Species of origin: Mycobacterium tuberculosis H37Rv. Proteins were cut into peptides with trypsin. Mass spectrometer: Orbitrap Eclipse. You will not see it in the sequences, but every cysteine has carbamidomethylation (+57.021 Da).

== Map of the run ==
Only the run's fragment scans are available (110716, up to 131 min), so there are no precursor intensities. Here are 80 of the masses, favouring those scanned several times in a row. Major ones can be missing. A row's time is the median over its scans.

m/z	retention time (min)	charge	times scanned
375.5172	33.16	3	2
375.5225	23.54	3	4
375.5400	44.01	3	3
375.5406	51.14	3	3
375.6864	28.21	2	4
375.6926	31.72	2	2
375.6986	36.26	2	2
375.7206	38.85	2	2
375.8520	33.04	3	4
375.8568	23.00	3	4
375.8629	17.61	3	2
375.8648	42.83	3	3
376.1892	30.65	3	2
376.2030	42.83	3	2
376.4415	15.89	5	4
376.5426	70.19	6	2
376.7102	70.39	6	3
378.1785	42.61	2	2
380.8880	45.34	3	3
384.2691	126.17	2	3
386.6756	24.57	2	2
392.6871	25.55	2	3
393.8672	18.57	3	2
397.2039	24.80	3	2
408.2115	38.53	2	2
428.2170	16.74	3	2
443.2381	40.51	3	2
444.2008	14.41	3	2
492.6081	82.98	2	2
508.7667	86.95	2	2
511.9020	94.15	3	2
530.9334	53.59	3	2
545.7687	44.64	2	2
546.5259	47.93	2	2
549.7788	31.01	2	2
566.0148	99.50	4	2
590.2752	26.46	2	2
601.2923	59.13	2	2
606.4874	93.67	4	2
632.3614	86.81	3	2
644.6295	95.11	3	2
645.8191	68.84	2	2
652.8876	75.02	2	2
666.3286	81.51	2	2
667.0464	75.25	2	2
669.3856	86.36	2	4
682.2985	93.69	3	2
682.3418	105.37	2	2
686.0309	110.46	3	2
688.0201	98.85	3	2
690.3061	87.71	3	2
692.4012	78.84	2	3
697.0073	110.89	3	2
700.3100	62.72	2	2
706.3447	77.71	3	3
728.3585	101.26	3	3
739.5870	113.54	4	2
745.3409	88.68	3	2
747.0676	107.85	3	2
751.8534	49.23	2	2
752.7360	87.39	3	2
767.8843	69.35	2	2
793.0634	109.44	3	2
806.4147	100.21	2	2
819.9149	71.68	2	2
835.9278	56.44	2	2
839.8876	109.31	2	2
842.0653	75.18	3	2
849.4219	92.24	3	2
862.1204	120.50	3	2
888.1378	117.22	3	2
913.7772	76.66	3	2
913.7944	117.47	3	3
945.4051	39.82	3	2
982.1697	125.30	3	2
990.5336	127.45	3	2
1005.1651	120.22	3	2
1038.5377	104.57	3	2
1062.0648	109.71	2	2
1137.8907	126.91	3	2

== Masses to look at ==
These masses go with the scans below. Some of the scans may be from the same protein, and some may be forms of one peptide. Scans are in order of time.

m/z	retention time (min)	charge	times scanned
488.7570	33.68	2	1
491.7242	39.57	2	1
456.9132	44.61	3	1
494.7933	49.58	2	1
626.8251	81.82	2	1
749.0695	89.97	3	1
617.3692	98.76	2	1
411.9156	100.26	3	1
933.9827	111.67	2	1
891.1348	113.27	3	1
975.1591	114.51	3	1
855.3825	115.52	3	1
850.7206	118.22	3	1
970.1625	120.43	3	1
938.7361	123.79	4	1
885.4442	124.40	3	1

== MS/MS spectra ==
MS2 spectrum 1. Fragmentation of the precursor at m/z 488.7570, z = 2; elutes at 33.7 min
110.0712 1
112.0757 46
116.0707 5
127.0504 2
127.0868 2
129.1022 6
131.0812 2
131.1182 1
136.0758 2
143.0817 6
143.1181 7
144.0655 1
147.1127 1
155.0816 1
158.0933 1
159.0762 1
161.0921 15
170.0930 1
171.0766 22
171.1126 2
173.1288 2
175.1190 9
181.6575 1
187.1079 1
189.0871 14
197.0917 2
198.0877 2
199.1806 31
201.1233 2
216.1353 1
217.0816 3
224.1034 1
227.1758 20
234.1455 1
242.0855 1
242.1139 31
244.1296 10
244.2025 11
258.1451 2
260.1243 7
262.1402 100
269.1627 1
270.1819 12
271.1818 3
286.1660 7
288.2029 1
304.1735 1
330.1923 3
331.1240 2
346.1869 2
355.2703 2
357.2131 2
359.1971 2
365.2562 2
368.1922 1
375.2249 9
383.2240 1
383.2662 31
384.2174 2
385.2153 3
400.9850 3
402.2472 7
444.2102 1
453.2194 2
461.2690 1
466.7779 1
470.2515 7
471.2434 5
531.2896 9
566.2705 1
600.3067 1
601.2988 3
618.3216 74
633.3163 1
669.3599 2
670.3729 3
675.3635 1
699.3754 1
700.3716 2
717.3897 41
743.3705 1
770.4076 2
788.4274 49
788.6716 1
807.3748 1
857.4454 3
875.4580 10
Leading candidate: TSAVSENLR
P(correct): 99%
Protein: Possible enoyl-CoA hydratase EchA21 (Enoyl hydrase) (Unsaturated acyl-CoA hydratase) (Crotonase) (echA21, P75019)
Peaks accounted for:
175.1190,y1+
288.2029,y2+
402.2472,y3+
531.2896,y4+
618.3216,y5+
717.3897,y6+
788.4274,y7+
875.4580,y8+
189.0871,b2+
260.1243,b3+
359.1971,b4+
158.0933,y1-NH3+
385.2153,y3-NH3+
600.3067,y5-H2O+
601.2988,y5-NH3+
699.3754,y6-H2O+
857.4454,y8-H2O+
171.0766,b2-H2O+
242.1139,b3-H2O+
161.0921,a2+
131.0812,int. SA-CO
143.1181,int. AV-CO
159.0762,int. SA
171.1126,int. AV
187.1079,int. VS
217.0816,int. SE
258.1451,int. SAV
331.1240,int. SEN
444.2102,int. SENL

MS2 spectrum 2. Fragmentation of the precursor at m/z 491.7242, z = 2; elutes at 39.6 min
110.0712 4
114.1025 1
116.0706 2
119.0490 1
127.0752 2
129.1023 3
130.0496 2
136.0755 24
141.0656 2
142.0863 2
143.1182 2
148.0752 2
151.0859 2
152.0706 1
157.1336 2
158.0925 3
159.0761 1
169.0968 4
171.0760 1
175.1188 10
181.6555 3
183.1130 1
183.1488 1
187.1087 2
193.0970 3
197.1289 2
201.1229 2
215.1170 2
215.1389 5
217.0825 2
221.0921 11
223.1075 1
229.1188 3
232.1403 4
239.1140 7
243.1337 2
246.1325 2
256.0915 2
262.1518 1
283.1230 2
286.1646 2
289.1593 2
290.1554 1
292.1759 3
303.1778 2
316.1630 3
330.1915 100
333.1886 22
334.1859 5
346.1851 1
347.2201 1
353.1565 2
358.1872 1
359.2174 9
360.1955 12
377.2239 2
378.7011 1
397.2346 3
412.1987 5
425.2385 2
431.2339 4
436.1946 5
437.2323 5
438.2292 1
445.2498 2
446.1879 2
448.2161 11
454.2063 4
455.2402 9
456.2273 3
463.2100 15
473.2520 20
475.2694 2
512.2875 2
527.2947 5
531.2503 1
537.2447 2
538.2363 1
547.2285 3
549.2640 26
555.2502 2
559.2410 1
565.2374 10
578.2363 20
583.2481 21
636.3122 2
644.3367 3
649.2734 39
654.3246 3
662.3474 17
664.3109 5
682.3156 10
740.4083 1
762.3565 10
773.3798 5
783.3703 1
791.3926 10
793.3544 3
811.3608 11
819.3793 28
Leading candidate: YGLADCAGR
P(correct): 99%
Protein: Pyrrolidone-carboxylate peptidase (pcp, P9WIJ5)
Peaks accounted for:
175.1188,y1+
232.1403,y2+
303.1778,y3+
463.2100,y4+
578.2363,y5+
649.2734,y6+
762.3565,y7+
819.3793,y8+
221.0921,b2+
158.0925,y1-NH3+
215.1170,y2-NH3+
316.1630,b3-H2O+
193.0970,a2+
136.0755,immonium Y
Another precursor seems to contribute: HTGGTEVELTDTGR (3+), giving b2+ 239.1140, y3+ 333.1886, b4+ 353.1565, y4+ 448.2161, b5+ 454.2063, y5+ 549.2640, b6+ 583.2481, y6+ 662.3474, b7+ 682.3156, y7+ 791.3926, b8+ 811.3608

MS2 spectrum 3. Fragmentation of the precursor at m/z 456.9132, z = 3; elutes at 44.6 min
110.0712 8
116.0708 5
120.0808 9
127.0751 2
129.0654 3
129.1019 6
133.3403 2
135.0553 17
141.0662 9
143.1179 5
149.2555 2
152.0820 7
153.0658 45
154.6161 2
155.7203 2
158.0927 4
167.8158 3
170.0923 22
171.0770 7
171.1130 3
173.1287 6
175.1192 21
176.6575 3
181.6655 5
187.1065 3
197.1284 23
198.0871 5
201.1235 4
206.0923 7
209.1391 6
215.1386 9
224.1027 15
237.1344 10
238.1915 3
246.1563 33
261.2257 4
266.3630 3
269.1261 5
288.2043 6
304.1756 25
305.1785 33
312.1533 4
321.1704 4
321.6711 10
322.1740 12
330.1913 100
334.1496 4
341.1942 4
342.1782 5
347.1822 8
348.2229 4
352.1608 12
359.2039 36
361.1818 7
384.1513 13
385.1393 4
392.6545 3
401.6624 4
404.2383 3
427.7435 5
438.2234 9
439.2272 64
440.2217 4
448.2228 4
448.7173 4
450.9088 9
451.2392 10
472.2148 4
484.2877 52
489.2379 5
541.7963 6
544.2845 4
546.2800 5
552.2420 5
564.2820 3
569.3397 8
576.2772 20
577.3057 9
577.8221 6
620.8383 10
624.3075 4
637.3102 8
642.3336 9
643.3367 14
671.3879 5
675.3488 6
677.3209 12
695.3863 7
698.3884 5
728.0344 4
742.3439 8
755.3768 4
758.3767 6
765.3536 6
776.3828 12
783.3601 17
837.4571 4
Leading candidate: QSADIREPIPSR
P(correct): 99%
Protein: Pyrrolidone-carboxylate peptidase (pcp, P9WIJ5)
Peaks accounted for:
175.1192,y1+
359.2039,y3+
569.3397,y5+
698.3884,y6+
427.7435,y7++
484.2877,y8++
541.7963,y9++
620.8383,y11++
158.0927,y1-NH3+
341.1942,y3-H2O+
342.1782,y3-NH3+
837.4571,y7-NH3+
198.0871,b2-H2O+
269.1261,b3-H2O+
384.1513,b4-H2O+
385.1393,b4-NH3+
783.3601,b7-NH3+
440.2217,b8-H2O++
450.9088,prec-H2O+++
451.2392,prec-NH3+++
Another precursor seems to contribute: ELDVHVTSQDAR (3+), giving y2+ 246.1563, y3+ 361.1818, y4+ 489.2379, y5+ 576.2772, y6+ 677.3209

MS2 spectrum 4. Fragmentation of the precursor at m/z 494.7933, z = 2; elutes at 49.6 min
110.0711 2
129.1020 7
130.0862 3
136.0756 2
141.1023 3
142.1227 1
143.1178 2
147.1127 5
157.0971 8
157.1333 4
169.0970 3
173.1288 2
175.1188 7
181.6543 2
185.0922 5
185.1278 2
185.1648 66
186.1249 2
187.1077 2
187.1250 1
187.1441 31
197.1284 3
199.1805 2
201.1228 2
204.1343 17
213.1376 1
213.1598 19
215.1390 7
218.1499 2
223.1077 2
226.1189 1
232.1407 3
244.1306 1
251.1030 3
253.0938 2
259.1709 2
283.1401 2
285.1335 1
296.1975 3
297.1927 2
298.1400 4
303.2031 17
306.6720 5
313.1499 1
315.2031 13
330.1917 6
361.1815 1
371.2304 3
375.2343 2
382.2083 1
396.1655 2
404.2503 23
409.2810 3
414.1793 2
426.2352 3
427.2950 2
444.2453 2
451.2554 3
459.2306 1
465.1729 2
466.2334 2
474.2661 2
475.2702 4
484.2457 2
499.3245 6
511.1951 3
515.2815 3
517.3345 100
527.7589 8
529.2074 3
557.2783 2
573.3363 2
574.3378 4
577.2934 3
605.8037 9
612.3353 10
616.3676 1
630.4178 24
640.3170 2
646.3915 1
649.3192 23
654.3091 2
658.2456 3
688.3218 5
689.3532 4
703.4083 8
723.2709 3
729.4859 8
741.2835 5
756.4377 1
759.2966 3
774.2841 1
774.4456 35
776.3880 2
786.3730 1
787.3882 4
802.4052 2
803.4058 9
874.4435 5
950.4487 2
Leading candidate: TIAGATVISR
P(correct): 98%
Protein: Pyrrolidone-carboxylate peptidase (pcp, P9WIJ5)
Peaks accounted for:
175.1188,y1+
375.2343,y3+
646.3915,y6+
703.4083,y7+
774.4456,y8+
215.1390,b2+
515.2815,b6+
756.4377,y8-H2O+
197.1284,b2-H2O+
187.1441,a2+
Another precursor seems to contribute: EFHDETLPAEPAK (3+), giving y1+ 147.1127, y2+ 218.1499, y3+ 315.2031, b3+ 414.1793, y4+ 444.2453, b4+ 529.2074, y6+ 612.3353, b5+ 658.2456, b6+ 759.2966

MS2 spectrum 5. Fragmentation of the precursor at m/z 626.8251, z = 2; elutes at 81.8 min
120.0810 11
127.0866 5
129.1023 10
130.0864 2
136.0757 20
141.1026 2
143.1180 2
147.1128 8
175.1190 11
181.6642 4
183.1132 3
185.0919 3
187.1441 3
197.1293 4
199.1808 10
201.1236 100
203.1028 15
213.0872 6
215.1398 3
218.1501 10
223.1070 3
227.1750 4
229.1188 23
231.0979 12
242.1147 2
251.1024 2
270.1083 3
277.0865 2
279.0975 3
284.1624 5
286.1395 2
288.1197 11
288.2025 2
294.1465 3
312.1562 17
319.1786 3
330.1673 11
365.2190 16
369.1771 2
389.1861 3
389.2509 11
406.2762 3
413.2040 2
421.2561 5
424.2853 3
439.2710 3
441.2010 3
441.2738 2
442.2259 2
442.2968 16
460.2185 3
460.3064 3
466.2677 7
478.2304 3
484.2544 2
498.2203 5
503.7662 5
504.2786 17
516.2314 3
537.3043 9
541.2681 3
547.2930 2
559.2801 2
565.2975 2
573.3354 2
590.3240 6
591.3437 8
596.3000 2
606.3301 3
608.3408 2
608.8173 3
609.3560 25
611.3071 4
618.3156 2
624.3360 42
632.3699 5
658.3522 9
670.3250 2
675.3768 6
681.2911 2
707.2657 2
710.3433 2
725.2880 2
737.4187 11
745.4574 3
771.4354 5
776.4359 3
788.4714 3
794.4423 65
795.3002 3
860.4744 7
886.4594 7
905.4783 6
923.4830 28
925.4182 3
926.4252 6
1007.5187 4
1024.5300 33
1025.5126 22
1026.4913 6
Leading candidate: DLTEGISATFAK
P(correct): 99%
Protein: Possible enoyl-CoA hydratase EchA21 (Enoyl hydrase) (Unsaturated acyl-CoA hydratase) (Crotonase) (echA21, P75019)
Peaks accounted for:
147.1128,y1+
218.1501,y2+
365.2190,y3+
466.2677,y4+
537.3043,y5+
624.3360,y6+
737.4187,y7+
794.4423,y8+
923.4830,y9+
1024.5300,y10+
229.1188,b2+
330.1673,b3+
516.2314,b5+
129.1023,y1-H2O+
130.0864,y1-NH3+
606.3301,y6-H2O+
776.4359,y8-H2O+
905.4783,y9-H2O+
503.7662,y10-H2O++
312.1562,b3-H2O+
441.2010,b4-H2O+
498.2203,b5-H2O+
611.3071,b6-H2O+
201.1236,a2+
618.3156,prec-NH3++
187.1441,int. LT-CO
197.1293,int. LT-H2O
203.1028,int. TE-CO
213.0872,int. TE-H2O
215.1398,int. LT
231.0979,int. TE
270.1083,int. TEG-H2O
288.1197,int. TEG
120.0810,immonium F

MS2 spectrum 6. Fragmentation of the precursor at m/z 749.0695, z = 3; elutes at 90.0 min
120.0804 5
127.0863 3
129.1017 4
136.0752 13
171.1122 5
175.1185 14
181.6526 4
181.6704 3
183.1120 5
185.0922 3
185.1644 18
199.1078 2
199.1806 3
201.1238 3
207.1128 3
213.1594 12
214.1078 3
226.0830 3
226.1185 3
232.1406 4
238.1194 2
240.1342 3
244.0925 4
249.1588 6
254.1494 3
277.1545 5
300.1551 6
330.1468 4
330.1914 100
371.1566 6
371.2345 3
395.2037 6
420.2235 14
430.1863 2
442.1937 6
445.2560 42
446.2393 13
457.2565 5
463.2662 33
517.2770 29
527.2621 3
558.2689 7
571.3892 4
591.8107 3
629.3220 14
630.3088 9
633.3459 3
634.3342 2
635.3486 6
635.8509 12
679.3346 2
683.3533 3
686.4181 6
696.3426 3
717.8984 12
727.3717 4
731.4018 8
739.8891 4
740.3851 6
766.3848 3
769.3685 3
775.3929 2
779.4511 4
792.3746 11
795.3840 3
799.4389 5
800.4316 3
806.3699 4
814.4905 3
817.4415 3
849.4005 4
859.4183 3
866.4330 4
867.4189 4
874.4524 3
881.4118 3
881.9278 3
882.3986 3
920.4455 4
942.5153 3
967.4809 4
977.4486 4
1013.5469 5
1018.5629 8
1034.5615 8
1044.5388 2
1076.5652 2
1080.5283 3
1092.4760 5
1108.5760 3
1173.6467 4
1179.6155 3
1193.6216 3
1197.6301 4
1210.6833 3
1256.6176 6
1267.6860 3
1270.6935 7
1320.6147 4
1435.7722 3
Leading candidate: VLVGEPTDPAGPVAYHATVPVR
P(correct): 90%
Protein: Pyrrolidone-carboxylate peptidase (pcp, P9WIJ5)
Peaks accounted for:
175.1185,y1+
371.2345,y3+
779.4511,y7+
942.5153,y8+
1013.5469,y9+
717.8984,y14++
874.4524,y17++
967.4809,y19++
213.1594,b2+
185.1644,a2+
136.0752,immonium Y

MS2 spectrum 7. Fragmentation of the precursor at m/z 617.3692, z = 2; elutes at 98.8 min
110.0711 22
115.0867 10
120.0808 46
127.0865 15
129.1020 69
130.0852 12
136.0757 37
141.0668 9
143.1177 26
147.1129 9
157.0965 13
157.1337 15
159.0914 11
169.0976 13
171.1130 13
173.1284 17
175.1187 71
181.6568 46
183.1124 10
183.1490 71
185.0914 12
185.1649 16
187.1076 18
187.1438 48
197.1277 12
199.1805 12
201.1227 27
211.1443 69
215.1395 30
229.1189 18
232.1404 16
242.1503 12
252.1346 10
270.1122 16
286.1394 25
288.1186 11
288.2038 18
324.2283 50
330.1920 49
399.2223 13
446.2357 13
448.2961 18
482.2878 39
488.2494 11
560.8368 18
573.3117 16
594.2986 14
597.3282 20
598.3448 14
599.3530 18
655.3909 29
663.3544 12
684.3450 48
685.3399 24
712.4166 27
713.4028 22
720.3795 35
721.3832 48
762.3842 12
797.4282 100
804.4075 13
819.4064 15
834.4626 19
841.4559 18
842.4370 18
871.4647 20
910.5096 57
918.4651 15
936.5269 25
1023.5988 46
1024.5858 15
Leading candidate: LPLILSDGHLR
P(correct): 99%
Protein: Possible enoyl-CoA hydratase EchA21 (Enoyl hydrase) (Unsaturated acyl-CoA hydratase) (Crotonase) (echA21, P75019)
Peaks accounted for:
175.1187,y1+
288.2038,y2+
482.2878,y4+
684.3450,y6+
797.4282,y7+
399.2223,y7++
910.5096,y8+
1023.5988,y9+
560.8368,y10++
211.1443,b2+
324.2283,b3+
183.1490,a2+
110.0711,immonium H

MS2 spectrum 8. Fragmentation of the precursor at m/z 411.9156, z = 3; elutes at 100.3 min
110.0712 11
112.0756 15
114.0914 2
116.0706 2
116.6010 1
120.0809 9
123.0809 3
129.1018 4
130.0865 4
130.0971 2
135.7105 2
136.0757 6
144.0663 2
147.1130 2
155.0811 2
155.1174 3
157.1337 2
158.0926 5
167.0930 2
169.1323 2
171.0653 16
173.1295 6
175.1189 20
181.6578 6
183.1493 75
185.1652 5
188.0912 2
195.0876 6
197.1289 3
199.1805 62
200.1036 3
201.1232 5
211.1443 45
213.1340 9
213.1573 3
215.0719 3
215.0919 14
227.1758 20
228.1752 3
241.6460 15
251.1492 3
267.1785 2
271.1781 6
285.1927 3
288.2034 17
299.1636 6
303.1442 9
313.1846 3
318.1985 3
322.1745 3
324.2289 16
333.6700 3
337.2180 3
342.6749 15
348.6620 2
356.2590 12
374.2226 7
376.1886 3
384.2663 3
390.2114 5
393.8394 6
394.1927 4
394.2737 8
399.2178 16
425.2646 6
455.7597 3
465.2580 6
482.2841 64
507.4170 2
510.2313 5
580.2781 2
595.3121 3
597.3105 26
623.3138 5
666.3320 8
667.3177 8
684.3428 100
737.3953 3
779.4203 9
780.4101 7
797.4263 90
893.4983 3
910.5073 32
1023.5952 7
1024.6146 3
Same neutral mass as scan 7, at another charge. Shared peaks include that scan's y1+, y2+, y4+, y6+, y7+, y7++, y8+ and y9+.
Leading candidate: LPLILSDGHLR
P(correct): 99%
Protein: Possible enoyl-CoA hydratase EchA21 (Enoyl hydrase) (Unsaturated acyl-CoA hydratase) (Crotonase) (echA21, P75019)
Peaks accounted for:
175.1189,y1+
288.2034,y2+
425.2646,y3+
213.1340,y3++
482.2841,y4+
241.6460,y4++
597.3105,y5+
684.3428,y6+
342.6749,y6++
797.4263,y7+
399.2178,y7++
910.5073,y8+
455.7597,y8++
1023.5952,y9+
374.2226,y10+++
211.1443,b2+
324.2289,b3+
158.0926,y1-NH3+
271.1781,y2-NH3+
465.2580,y4-NH3+
580.2781,y5-NH3+
666.3320,y6-H2O+
667.3177,y6-NH3+
333.6700,y6-H2O++
779.4203,y7-H2O+
390.2114,y7-H2O++
183.1493,a2+
167.0930,int. GH-CO
173.1295,int. LS-CO
195.0876,int. GH
199.1805,int. LI-CO
201.1232,int. LS
227.1758,int. LI
251.1492,int. HL
110.0712,immonium H

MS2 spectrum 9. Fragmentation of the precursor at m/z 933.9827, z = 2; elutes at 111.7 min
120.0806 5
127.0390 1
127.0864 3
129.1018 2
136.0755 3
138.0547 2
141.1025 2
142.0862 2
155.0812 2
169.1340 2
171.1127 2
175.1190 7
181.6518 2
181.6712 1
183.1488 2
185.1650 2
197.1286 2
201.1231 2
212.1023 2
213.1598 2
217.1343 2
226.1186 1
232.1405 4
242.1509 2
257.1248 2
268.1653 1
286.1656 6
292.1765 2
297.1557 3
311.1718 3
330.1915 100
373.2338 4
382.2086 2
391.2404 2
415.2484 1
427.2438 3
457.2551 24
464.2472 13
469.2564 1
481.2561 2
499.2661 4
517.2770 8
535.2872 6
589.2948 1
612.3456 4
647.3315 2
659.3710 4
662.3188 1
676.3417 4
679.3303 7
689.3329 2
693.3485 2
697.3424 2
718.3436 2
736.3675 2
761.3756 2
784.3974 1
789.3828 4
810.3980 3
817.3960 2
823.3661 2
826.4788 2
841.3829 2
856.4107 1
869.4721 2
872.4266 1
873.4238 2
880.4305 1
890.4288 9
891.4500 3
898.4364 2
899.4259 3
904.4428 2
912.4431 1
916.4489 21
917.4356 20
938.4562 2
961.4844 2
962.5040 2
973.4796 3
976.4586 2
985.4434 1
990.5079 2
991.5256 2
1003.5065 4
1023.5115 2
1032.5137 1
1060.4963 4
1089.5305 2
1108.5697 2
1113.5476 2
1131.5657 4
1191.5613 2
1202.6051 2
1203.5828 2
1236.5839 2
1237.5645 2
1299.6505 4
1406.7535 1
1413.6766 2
Leading candidate: GVTPVNPAQLTAEELDGR
P(correct): 90%
Protein: Pyrrolidone-carboxylate peptidase (pcp, P9WIJ5)
Peaks accounted for:
175.1190,y1+
232.1405,y2+
589.2948,y5+
718.3436,y6+
789.3828,y7+
890.4288,y8+
1003.5065,y9+
1131.5657,y10+
1202.6051,y11+
1299.6505,y12+
1113.5476,y10-H2O+
129.1018,a2+

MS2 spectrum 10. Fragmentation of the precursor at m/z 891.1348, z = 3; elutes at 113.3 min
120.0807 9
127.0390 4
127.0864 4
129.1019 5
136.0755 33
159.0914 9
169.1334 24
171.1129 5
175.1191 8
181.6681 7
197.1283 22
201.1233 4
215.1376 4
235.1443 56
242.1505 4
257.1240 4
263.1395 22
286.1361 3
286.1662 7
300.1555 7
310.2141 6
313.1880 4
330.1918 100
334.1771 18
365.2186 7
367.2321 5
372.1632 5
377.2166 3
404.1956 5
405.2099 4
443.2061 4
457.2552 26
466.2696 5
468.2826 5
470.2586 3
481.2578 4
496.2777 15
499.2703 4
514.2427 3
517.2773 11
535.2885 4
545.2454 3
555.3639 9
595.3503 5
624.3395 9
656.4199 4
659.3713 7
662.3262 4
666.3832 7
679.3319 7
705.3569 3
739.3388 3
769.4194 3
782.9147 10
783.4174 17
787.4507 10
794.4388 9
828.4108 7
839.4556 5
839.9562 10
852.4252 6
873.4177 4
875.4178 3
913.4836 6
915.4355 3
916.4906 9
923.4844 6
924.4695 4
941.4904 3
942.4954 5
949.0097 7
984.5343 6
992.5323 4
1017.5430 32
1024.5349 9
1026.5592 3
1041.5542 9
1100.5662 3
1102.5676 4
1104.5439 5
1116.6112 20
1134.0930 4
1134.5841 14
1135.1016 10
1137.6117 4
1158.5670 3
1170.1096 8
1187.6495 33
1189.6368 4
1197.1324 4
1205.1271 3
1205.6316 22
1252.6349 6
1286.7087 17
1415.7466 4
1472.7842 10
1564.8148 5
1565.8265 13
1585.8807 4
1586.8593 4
Compared with scan 5, this peptide measures about 1418.75 Da heavier. Recurring here: that scan's y3+, y4+, y6+, y8+, y9+ and y10+.
Leading candidate: YVAAWNAAFLPSKDLTEGISATFAK
P(correct): 99%
Protein: Possible enoyl-CoA hydratase EchA21 (Enoyl hydrase) (Unsaturated acyl-CoA hydratase) (Crotonase) (echA21, P75019)
Peaks accounted for:
365.2186,y3+
466.2696,y4+
624.3395,y6+
794.4388,y8+
923.4844,y9+
1024.5349,y10+
1137.6117,y11+
1252.6349,y12+
1564.8148,y15+
782.9147,y15++
839.4556,y16++
1134.0930,y21++
1205.1271,y23++
263.1395,b2+
334.1771,b3+
405.2099,b4+
129.1019,y1-H2O+
201.1233,y2-NH3+
235.1443,a2+
377.2166,a4+
242.1505,int. VAA
257.1240,int. NAA
300.1555,int. EGI
313.1880,int. PSK
404.1956,int. NAAF
443.2061,int. AAWN
120.0807,immonium F
136.0755,immonium Y
159.0914,immonium W
783.4174,y15++ isotope

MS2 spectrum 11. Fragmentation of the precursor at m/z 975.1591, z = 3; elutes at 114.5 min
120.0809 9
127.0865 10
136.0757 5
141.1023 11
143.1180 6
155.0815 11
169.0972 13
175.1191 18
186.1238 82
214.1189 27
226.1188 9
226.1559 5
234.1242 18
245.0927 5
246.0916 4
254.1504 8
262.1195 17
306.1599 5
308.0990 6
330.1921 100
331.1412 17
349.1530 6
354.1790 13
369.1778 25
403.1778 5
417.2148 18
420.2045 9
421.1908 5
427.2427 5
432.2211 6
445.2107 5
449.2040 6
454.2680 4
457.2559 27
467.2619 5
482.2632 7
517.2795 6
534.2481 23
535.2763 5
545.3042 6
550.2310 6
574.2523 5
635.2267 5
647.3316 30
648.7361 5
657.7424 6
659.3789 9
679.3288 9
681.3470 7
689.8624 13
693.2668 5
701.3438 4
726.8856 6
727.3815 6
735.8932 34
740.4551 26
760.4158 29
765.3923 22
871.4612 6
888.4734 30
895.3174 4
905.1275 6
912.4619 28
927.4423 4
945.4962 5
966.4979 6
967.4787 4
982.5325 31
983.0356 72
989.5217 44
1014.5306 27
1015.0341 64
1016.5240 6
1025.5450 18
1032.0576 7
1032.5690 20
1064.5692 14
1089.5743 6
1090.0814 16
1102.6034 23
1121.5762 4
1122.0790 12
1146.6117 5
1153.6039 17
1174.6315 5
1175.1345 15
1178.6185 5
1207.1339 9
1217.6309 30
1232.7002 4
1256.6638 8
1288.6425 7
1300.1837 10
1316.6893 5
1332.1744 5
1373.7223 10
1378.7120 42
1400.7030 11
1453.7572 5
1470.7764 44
Leading candidate: NFSYGLDVPAM[+15.9949]GGMFAPLIADGALARPR
P(correct): 30%
Other possibilities: NFSYGLDVPAMGGM[+15.9949]FAPLIADGALARPR 30%
These differ only in where the modification sits.
Protein: Possible enoyl-CoA hydratase EchA21 (Enoyl hydrase) (Unsaturated acyl-CoA hydratase) (Crotonase) (echA21, P75019), if the peptide is right
Fragments explained for the first candidate:
175.1191,y1+
740.4551,y7+
1014.5306,y20++
1121.5762,y22++
262.1195,b2+
349.1530,b3+
982.5325,y20-CH4SO++
1089.5743,y22-CH4SO++
245.0927,b2-NH3+
331.1412,b3-H2O+
234.1242,a2+
120.0809,immonium F
136.0757,immonium Y
983.0356,y20-CH4SO++ isotope
1015.0341,y20++ isotope
1090.0814,y22-CH4SO++ isotope
1122.0790,y22++ isotope

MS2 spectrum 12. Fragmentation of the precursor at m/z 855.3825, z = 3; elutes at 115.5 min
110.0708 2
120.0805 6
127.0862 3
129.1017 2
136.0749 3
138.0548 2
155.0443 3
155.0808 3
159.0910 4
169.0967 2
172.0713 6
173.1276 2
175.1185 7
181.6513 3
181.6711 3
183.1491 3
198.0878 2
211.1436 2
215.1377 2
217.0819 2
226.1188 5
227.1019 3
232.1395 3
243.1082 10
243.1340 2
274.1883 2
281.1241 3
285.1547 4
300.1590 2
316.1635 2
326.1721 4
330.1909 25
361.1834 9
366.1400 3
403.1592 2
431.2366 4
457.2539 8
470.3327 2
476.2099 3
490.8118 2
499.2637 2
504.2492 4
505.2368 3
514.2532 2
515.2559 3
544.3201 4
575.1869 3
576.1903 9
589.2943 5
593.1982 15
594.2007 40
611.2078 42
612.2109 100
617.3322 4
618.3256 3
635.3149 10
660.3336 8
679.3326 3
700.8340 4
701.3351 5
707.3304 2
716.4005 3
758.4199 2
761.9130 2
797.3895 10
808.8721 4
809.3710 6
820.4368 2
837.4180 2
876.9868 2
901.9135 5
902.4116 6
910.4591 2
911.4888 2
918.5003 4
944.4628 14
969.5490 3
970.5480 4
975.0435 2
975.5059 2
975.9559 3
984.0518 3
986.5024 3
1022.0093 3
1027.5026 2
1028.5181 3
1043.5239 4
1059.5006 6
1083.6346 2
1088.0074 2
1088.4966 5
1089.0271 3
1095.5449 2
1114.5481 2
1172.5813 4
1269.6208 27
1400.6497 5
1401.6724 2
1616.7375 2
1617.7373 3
Leading candidate: GNAM[+15.9949]GPAFWSEMPEVFHALDADR
P(correct): 99%
Protein: Possible enoyl-CoA hydratase EchA21 (Enoyl hydrase) (Unsaturated acyl-CoA hydratase) (Crotonase) (echA21, P75019)
Peaks accounted for:
175.1185,y1+
361.1834,y3+
476.2099,y4+
589.2943,y5+
660.3336,y6+
797.3895,y7+
944.4628,y8+
1043.5239,y9+
1172.5813,y10+
1269.6208,y11+
635.3149,y11++
1400.6497,y12+
700.8340,y12++
1616.7375,y14+
808.8721,y14++
901.9135,y15++
1059.5006,y18++
1088.0074,y19++
172.0713,b2+
243.1082,b3+
155.0443,b2-NH3+
226.1188,int. GPA
316.1635,int. PAF
326.1721,int. PEV
403.1592,int. WSE
110.0708,immonium H
120.0805,immonium F
159.0910,immonium W
701.3351,y12++ isotope
809.3710,y14++ isotope
902.4116,y15++ isotope
1617.7373,y14+ isotope

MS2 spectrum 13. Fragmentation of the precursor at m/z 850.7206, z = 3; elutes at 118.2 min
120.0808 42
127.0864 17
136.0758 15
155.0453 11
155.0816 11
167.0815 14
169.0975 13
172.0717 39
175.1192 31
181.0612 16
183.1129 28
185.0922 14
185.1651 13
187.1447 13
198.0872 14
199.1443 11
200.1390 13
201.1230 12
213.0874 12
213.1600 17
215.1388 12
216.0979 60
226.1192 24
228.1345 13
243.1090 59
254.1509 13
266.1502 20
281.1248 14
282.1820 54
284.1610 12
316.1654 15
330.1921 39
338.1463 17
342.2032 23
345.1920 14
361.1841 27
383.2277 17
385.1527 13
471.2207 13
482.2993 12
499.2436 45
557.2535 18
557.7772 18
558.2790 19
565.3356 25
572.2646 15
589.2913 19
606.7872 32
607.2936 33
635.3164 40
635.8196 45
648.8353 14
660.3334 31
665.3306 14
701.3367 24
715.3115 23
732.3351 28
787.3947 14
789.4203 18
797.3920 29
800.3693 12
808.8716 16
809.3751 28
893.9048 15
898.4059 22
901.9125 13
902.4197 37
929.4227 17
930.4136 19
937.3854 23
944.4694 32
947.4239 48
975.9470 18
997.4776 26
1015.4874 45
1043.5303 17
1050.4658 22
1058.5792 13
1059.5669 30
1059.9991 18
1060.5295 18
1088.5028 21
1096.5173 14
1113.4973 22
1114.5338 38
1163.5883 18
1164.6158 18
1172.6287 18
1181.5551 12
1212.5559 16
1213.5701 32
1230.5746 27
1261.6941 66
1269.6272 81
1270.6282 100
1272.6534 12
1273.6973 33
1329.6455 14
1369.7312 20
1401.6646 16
Leading candidate: GNAMGPAFWSEMPEVFHALDADR via the M+2 peak
P(correct): 99%
Protein: Possible enoyl-CoA hydratase EchA21 (Enoyl hydrase) (Unsaturated acyl-CoA hydratase) (Crotonase) (echA21, P75019)
Peaks accounted for:
175.1192,y1+
361.1841,y3+
589.2913,y5+
660.3334,y6+
797.3920,y7+
944.4694,y8+
1043.5303,y9+
1269.6272,y11+
635.3164,y11++
808.8716,y14++
901.9125,y15++
172.0717,b2+
243.1090,b3+
572.2646,y5-NH3+
800.3693,y14-NH3++
155.0453,b2-NH3+
226.1192,int. GPA
316.1654,int. PAF
120.0808,immonium F
635.8196,y11++ isotope
809.3751,y14++ isotope
902.4197,y15++ isotope
1270.6282,y11+ isotope

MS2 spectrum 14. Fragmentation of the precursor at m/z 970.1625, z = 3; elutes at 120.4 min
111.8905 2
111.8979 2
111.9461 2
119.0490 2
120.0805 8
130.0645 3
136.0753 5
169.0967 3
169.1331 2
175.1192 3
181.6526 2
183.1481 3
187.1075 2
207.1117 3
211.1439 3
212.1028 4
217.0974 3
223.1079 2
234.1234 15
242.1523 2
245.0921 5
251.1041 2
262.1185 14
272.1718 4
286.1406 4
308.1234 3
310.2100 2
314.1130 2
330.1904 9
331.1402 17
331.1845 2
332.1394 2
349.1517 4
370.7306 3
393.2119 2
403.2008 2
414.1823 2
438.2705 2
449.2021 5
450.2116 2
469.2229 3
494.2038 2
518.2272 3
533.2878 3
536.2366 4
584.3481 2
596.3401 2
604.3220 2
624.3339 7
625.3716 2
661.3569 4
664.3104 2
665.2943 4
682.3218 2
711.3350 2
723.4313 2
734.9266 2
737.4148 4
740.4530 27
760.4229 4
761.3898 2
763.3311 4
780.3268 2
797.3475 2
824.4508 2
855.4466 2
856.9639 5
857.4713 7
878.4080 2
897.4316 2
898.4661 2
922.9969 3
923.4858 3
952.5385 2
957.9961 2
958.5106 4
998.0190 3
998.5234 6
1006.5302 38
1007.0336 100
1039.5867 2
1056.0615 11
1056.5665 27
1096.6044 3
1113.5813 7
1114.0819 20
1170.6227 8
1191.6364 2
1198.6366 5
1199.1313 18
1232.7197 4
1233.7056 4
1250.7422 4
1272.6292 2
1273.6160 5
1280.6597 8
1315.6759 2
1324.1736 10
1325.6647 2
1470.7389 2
Leading candidate: NFSYGLDVPAMGGMFAPLIADGALARPR via the M+1 peak
P(correct): 90%
Protein: Possible enoyl-CoA hydratase EchA21 (Enoyl hydrase) (Unsaturated acyl-CoA hydratase) (Crotonase) (echA21, P75019)
Peaks accounted for:
175.1192,y1+
272.1718,y2+
740.4530,y7+
370.7306,y7++
625.3716,y12++
856.9639,y17++
957.9961,y19++
1006.5302,y20++
1056.0615,y21++
1113.5813,y22++
1198.6366,y24++
262.1185,b2+
349.1517,b3+
682.3218,b6+
797.3475,b7+
723.4313,y7-NH3+
1232.7197,y12-NH3+
998.0190,y20-NH3++
245.0921,b2-NH3+
331.1402,b3-H2O+
494.2038,b4-H2O+
664.3104,b6-H2O+
665.2943,b6-NH3+
780.3268,b7-NH3+
878.4080,b8-H2O+
234.1234,a2+
242.1523,int. GAL
286.1406,int. GLD
308.1234,int. SYG
414.1823,int. PAMGG
449.2021,int. YGLD
120.0805,immonium F
136.0753,immonium Y
857.4713,y17++ isotope
998.5234,y20-NH3++ isotope
1007.0336,y20++ isotope
1056.5665,y21++ isotope
1114.0819,y22++ isotope
1199.1313,y24++ isotope

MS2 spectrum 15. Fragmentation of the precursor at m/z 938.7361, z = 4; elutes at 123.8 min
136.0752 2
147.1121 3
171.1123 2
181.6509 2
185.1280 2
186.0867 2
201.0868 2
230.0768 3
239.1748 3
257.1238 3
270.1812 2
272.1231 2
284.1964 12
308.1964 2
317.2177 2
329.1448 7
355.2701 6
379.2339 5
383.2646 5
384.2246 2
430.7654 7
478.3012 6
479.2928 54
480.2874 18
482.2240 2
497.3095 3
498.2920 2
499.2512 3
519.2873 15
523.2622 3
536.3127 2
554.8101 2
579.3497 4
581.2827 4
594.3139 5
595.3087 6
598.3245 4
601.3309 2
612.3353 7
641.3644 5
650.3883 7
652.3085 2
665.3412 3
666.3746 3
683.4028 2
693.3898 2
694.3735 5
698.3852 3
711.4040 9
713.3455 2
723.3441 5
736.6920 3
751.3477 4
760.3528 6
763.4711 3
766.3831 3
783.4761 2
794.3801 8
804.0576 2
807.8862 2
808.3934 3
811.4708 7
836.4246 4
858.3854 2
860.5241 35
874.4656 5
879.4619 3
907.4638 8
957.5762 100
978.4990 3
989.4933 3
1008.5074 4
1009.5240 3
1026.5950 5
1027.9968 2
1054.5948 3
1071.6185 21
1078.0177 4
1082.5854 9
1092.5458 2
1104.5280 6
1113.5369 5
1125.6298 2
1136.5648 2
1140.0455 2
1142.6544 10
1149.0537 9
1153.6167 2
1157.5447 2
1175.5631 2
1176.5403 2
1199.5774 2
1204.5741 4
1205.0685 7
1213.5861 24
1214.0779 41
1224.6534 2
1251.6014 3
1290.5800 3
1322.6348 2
Leading candidate: IGLVNDVYDDADQTLAAAHATAAEIAANPPLAVYGIK
P(correct): 99%
Protein: Possible enoyl-CoA hydratase EchA21 (Enoyl hydrase) (Unsaturated acyl-CoA hydratase) (Crotonase) (echA21, P75019)
Peaks accounted for:
147.1121,y1+
317.2177,y3+
579.3497,y5+
650.3883,y6+
763.4711,y7+
860.5241,y8+
430.7654,y8++
957.5762,y9+
479.2928,y9++
1071.6185,y10+
536.3127,y10++
1142.6544,y11+
171.1123,b2+
284.1964,b3+
383.2646,b4+
497.3095,b5+
612.3353,b6+
711.4040,b7+
874.4656,b8+
989.4933,b9+
1104.5280,b10+
1175.5631,b11+
1290.5800,b12+
1078.0177,b21++
1113.5369,b22++
1149.0537,b23++
1213.5861,b24++
1054.5948,y10-NH3+
1125.6298,y11-NH3+
595.3087,b6-NH3+
693.3898,b7-H2O+
694.3735,b7-NH3+
1157.5447,b11-H2O+
1140.0455,b23-H2O++
1204.5741,b24-H2O++
1205.0685,b24-NH3++
355.2701,a4+
185.1280,int. LA
186.0867,int. AN
201.0868,int. AE
230.0768,int. ND
257.1238,int. AAN
270.1812,int. GLV
272.1231,int. AAE
308.1964,int. PPL
329.1448,int. VND
379.2339,int. PPLA
384.2246,int. GLVN
478.3012,int. PPLAV
601.3309,int. PLAVYG
641.3644,int. PPLAVY
136.0752,immonium Y
1214.0779,b24++ isotope

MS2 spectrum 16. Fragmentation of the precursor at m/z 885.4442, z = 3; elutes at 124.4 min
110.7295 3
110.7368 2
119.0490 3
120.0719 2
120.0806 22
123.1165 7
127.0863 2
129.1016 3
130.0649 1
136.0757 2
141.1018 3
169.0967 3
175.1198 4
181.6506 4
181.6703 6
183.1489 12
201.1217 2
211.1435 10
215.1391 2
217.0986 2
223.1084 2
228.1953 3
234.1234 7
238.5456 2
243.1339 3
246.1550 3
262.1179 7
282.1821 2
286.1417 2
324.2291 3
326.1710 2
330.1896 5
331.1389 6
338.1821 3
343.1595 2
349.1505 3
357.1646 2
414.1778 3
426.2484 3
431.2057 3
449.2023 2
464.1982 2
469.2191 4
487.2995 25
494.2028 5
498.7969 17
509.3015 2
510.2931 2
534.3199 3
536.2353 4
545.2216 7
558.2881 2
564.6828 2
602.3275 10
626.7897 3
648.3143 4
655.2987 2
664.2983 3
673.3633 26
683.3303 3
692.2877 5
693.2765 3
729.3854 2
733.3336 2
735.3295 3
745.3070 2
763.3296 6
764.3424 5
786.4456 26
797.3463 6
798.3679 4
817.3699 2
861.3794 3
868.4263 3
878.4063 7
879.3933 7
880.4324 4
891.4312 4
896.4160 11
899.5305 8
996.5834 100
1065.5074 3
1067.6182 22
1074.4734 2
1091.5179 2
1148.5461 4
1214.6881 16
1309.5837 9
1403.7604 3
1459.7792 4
Leading candidate: NFSYGLDVPAMGGMFAPLIADGALAR
P(correct): 99%
Protein: Possible enoyl-CoA hydratase EchA21 (Enoyl hydrase) (Unsaturated acyl-CoA hydratase) (Crotonase) (echA21, P75019)
Peaks accounted for:
175.1198,y1+
246.1550,y2+
487.2995,y5+
602.3275,y6+
673.3633,y7+
786.4456,y8+
899.5305,y9+
996.5834,y10+
498.7969,y10++
1067.6182,y11+
534.3199,y11++
1214.6881,y12+
1459.7792,y15+
262.1179,b2+
349.1505,b3+
797.3463,b7+
896.4160,b8+
1309.5837,b13+
331.1389,b3-H2O+
494.2028,b4-H2O+
878.4063,b8-H2O+
879.3933,b8-NH3+
234.1234,a2+
141.1018,int. PA-CO
169.0967,int. PA
183.1489,int. PL-CO
211.1435,int. PL
282.1821,int. APL
286.1417,int. GLD
324.2291,int. PLI
414.1778,int. PAMGG
449.2023,int. YGLD
510.2931,int. PLIAD
545.2216,int. PAMGGM
120.0806,immonium F
136.0757,immonium Y

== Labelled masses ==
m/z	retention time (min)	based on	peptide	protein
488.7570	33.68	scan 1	TSAVSENLR	echA21
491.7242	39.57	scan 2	YGLADCAGR	pcp
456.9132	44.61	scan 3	QSADIREPIPSR	pcp
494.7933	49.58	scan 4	TIAGATVISR	pcp
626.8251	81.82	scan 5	DLTEGISATFAK	echA21
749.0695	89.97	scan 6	VLVGEPTDPAGPVAYHATVPVR	pcp
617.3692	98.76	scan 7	LPLILSDGHLR	echA21
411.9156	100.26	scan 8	LPLILSDGHLR	echA21
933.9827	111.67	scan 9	GVTPVNPAQLTAEELDGR	pcp
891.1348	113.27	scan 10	YVAAWNAAFLPSKDLTEGISATFAK	echA21
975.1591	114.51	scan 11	NFSYGLDVPAM[+15.9949]GGMFAPLIADGALARPR (only a guess)	echA21, if the peptide is right
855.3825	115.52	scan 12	GNAM[+15.9949]GPAFWSEMPEVFHALDADR	echA21
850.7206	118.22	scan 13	GNAMGPAFWSEMPEVFHALDADR via the M+2 peak	echA21
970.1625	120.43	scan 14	NFSYGLDVPAMGGMFAPLIADGALARPR via the M+1 peak	echA21
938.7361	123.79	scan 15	IGLVNDVYDDADQTLAAAHATAAEIAANPPLAVYGIK	echA21
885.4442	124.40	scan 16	NFSYGLDVPAMGGMFAPLIADGALAR	echA21

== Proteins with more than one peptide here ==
- Scans 1, 5, 7, 8, 10, 12, 13, 14, 15 and 16: 8 peptides of Possible enoyl-CoA hydratase EchA21 (Enoyl hydrase) (Unsaturated acyl-CoA hydratase) (Crotonase) (echA21, P75019). These scans cover residues 27-49, 62-89, 162-172, 189-225 and 233-266 of its 274 residues. Scan 11 may belong here too.
- Scans 2, 3, 4, 6 and 9: 5 peptides of Pyrrolidone-carboxylate peptidase (pcp, P9WIJ5). These scans cover residues 13-40, 92-122 and 208-219 of its 222 residues.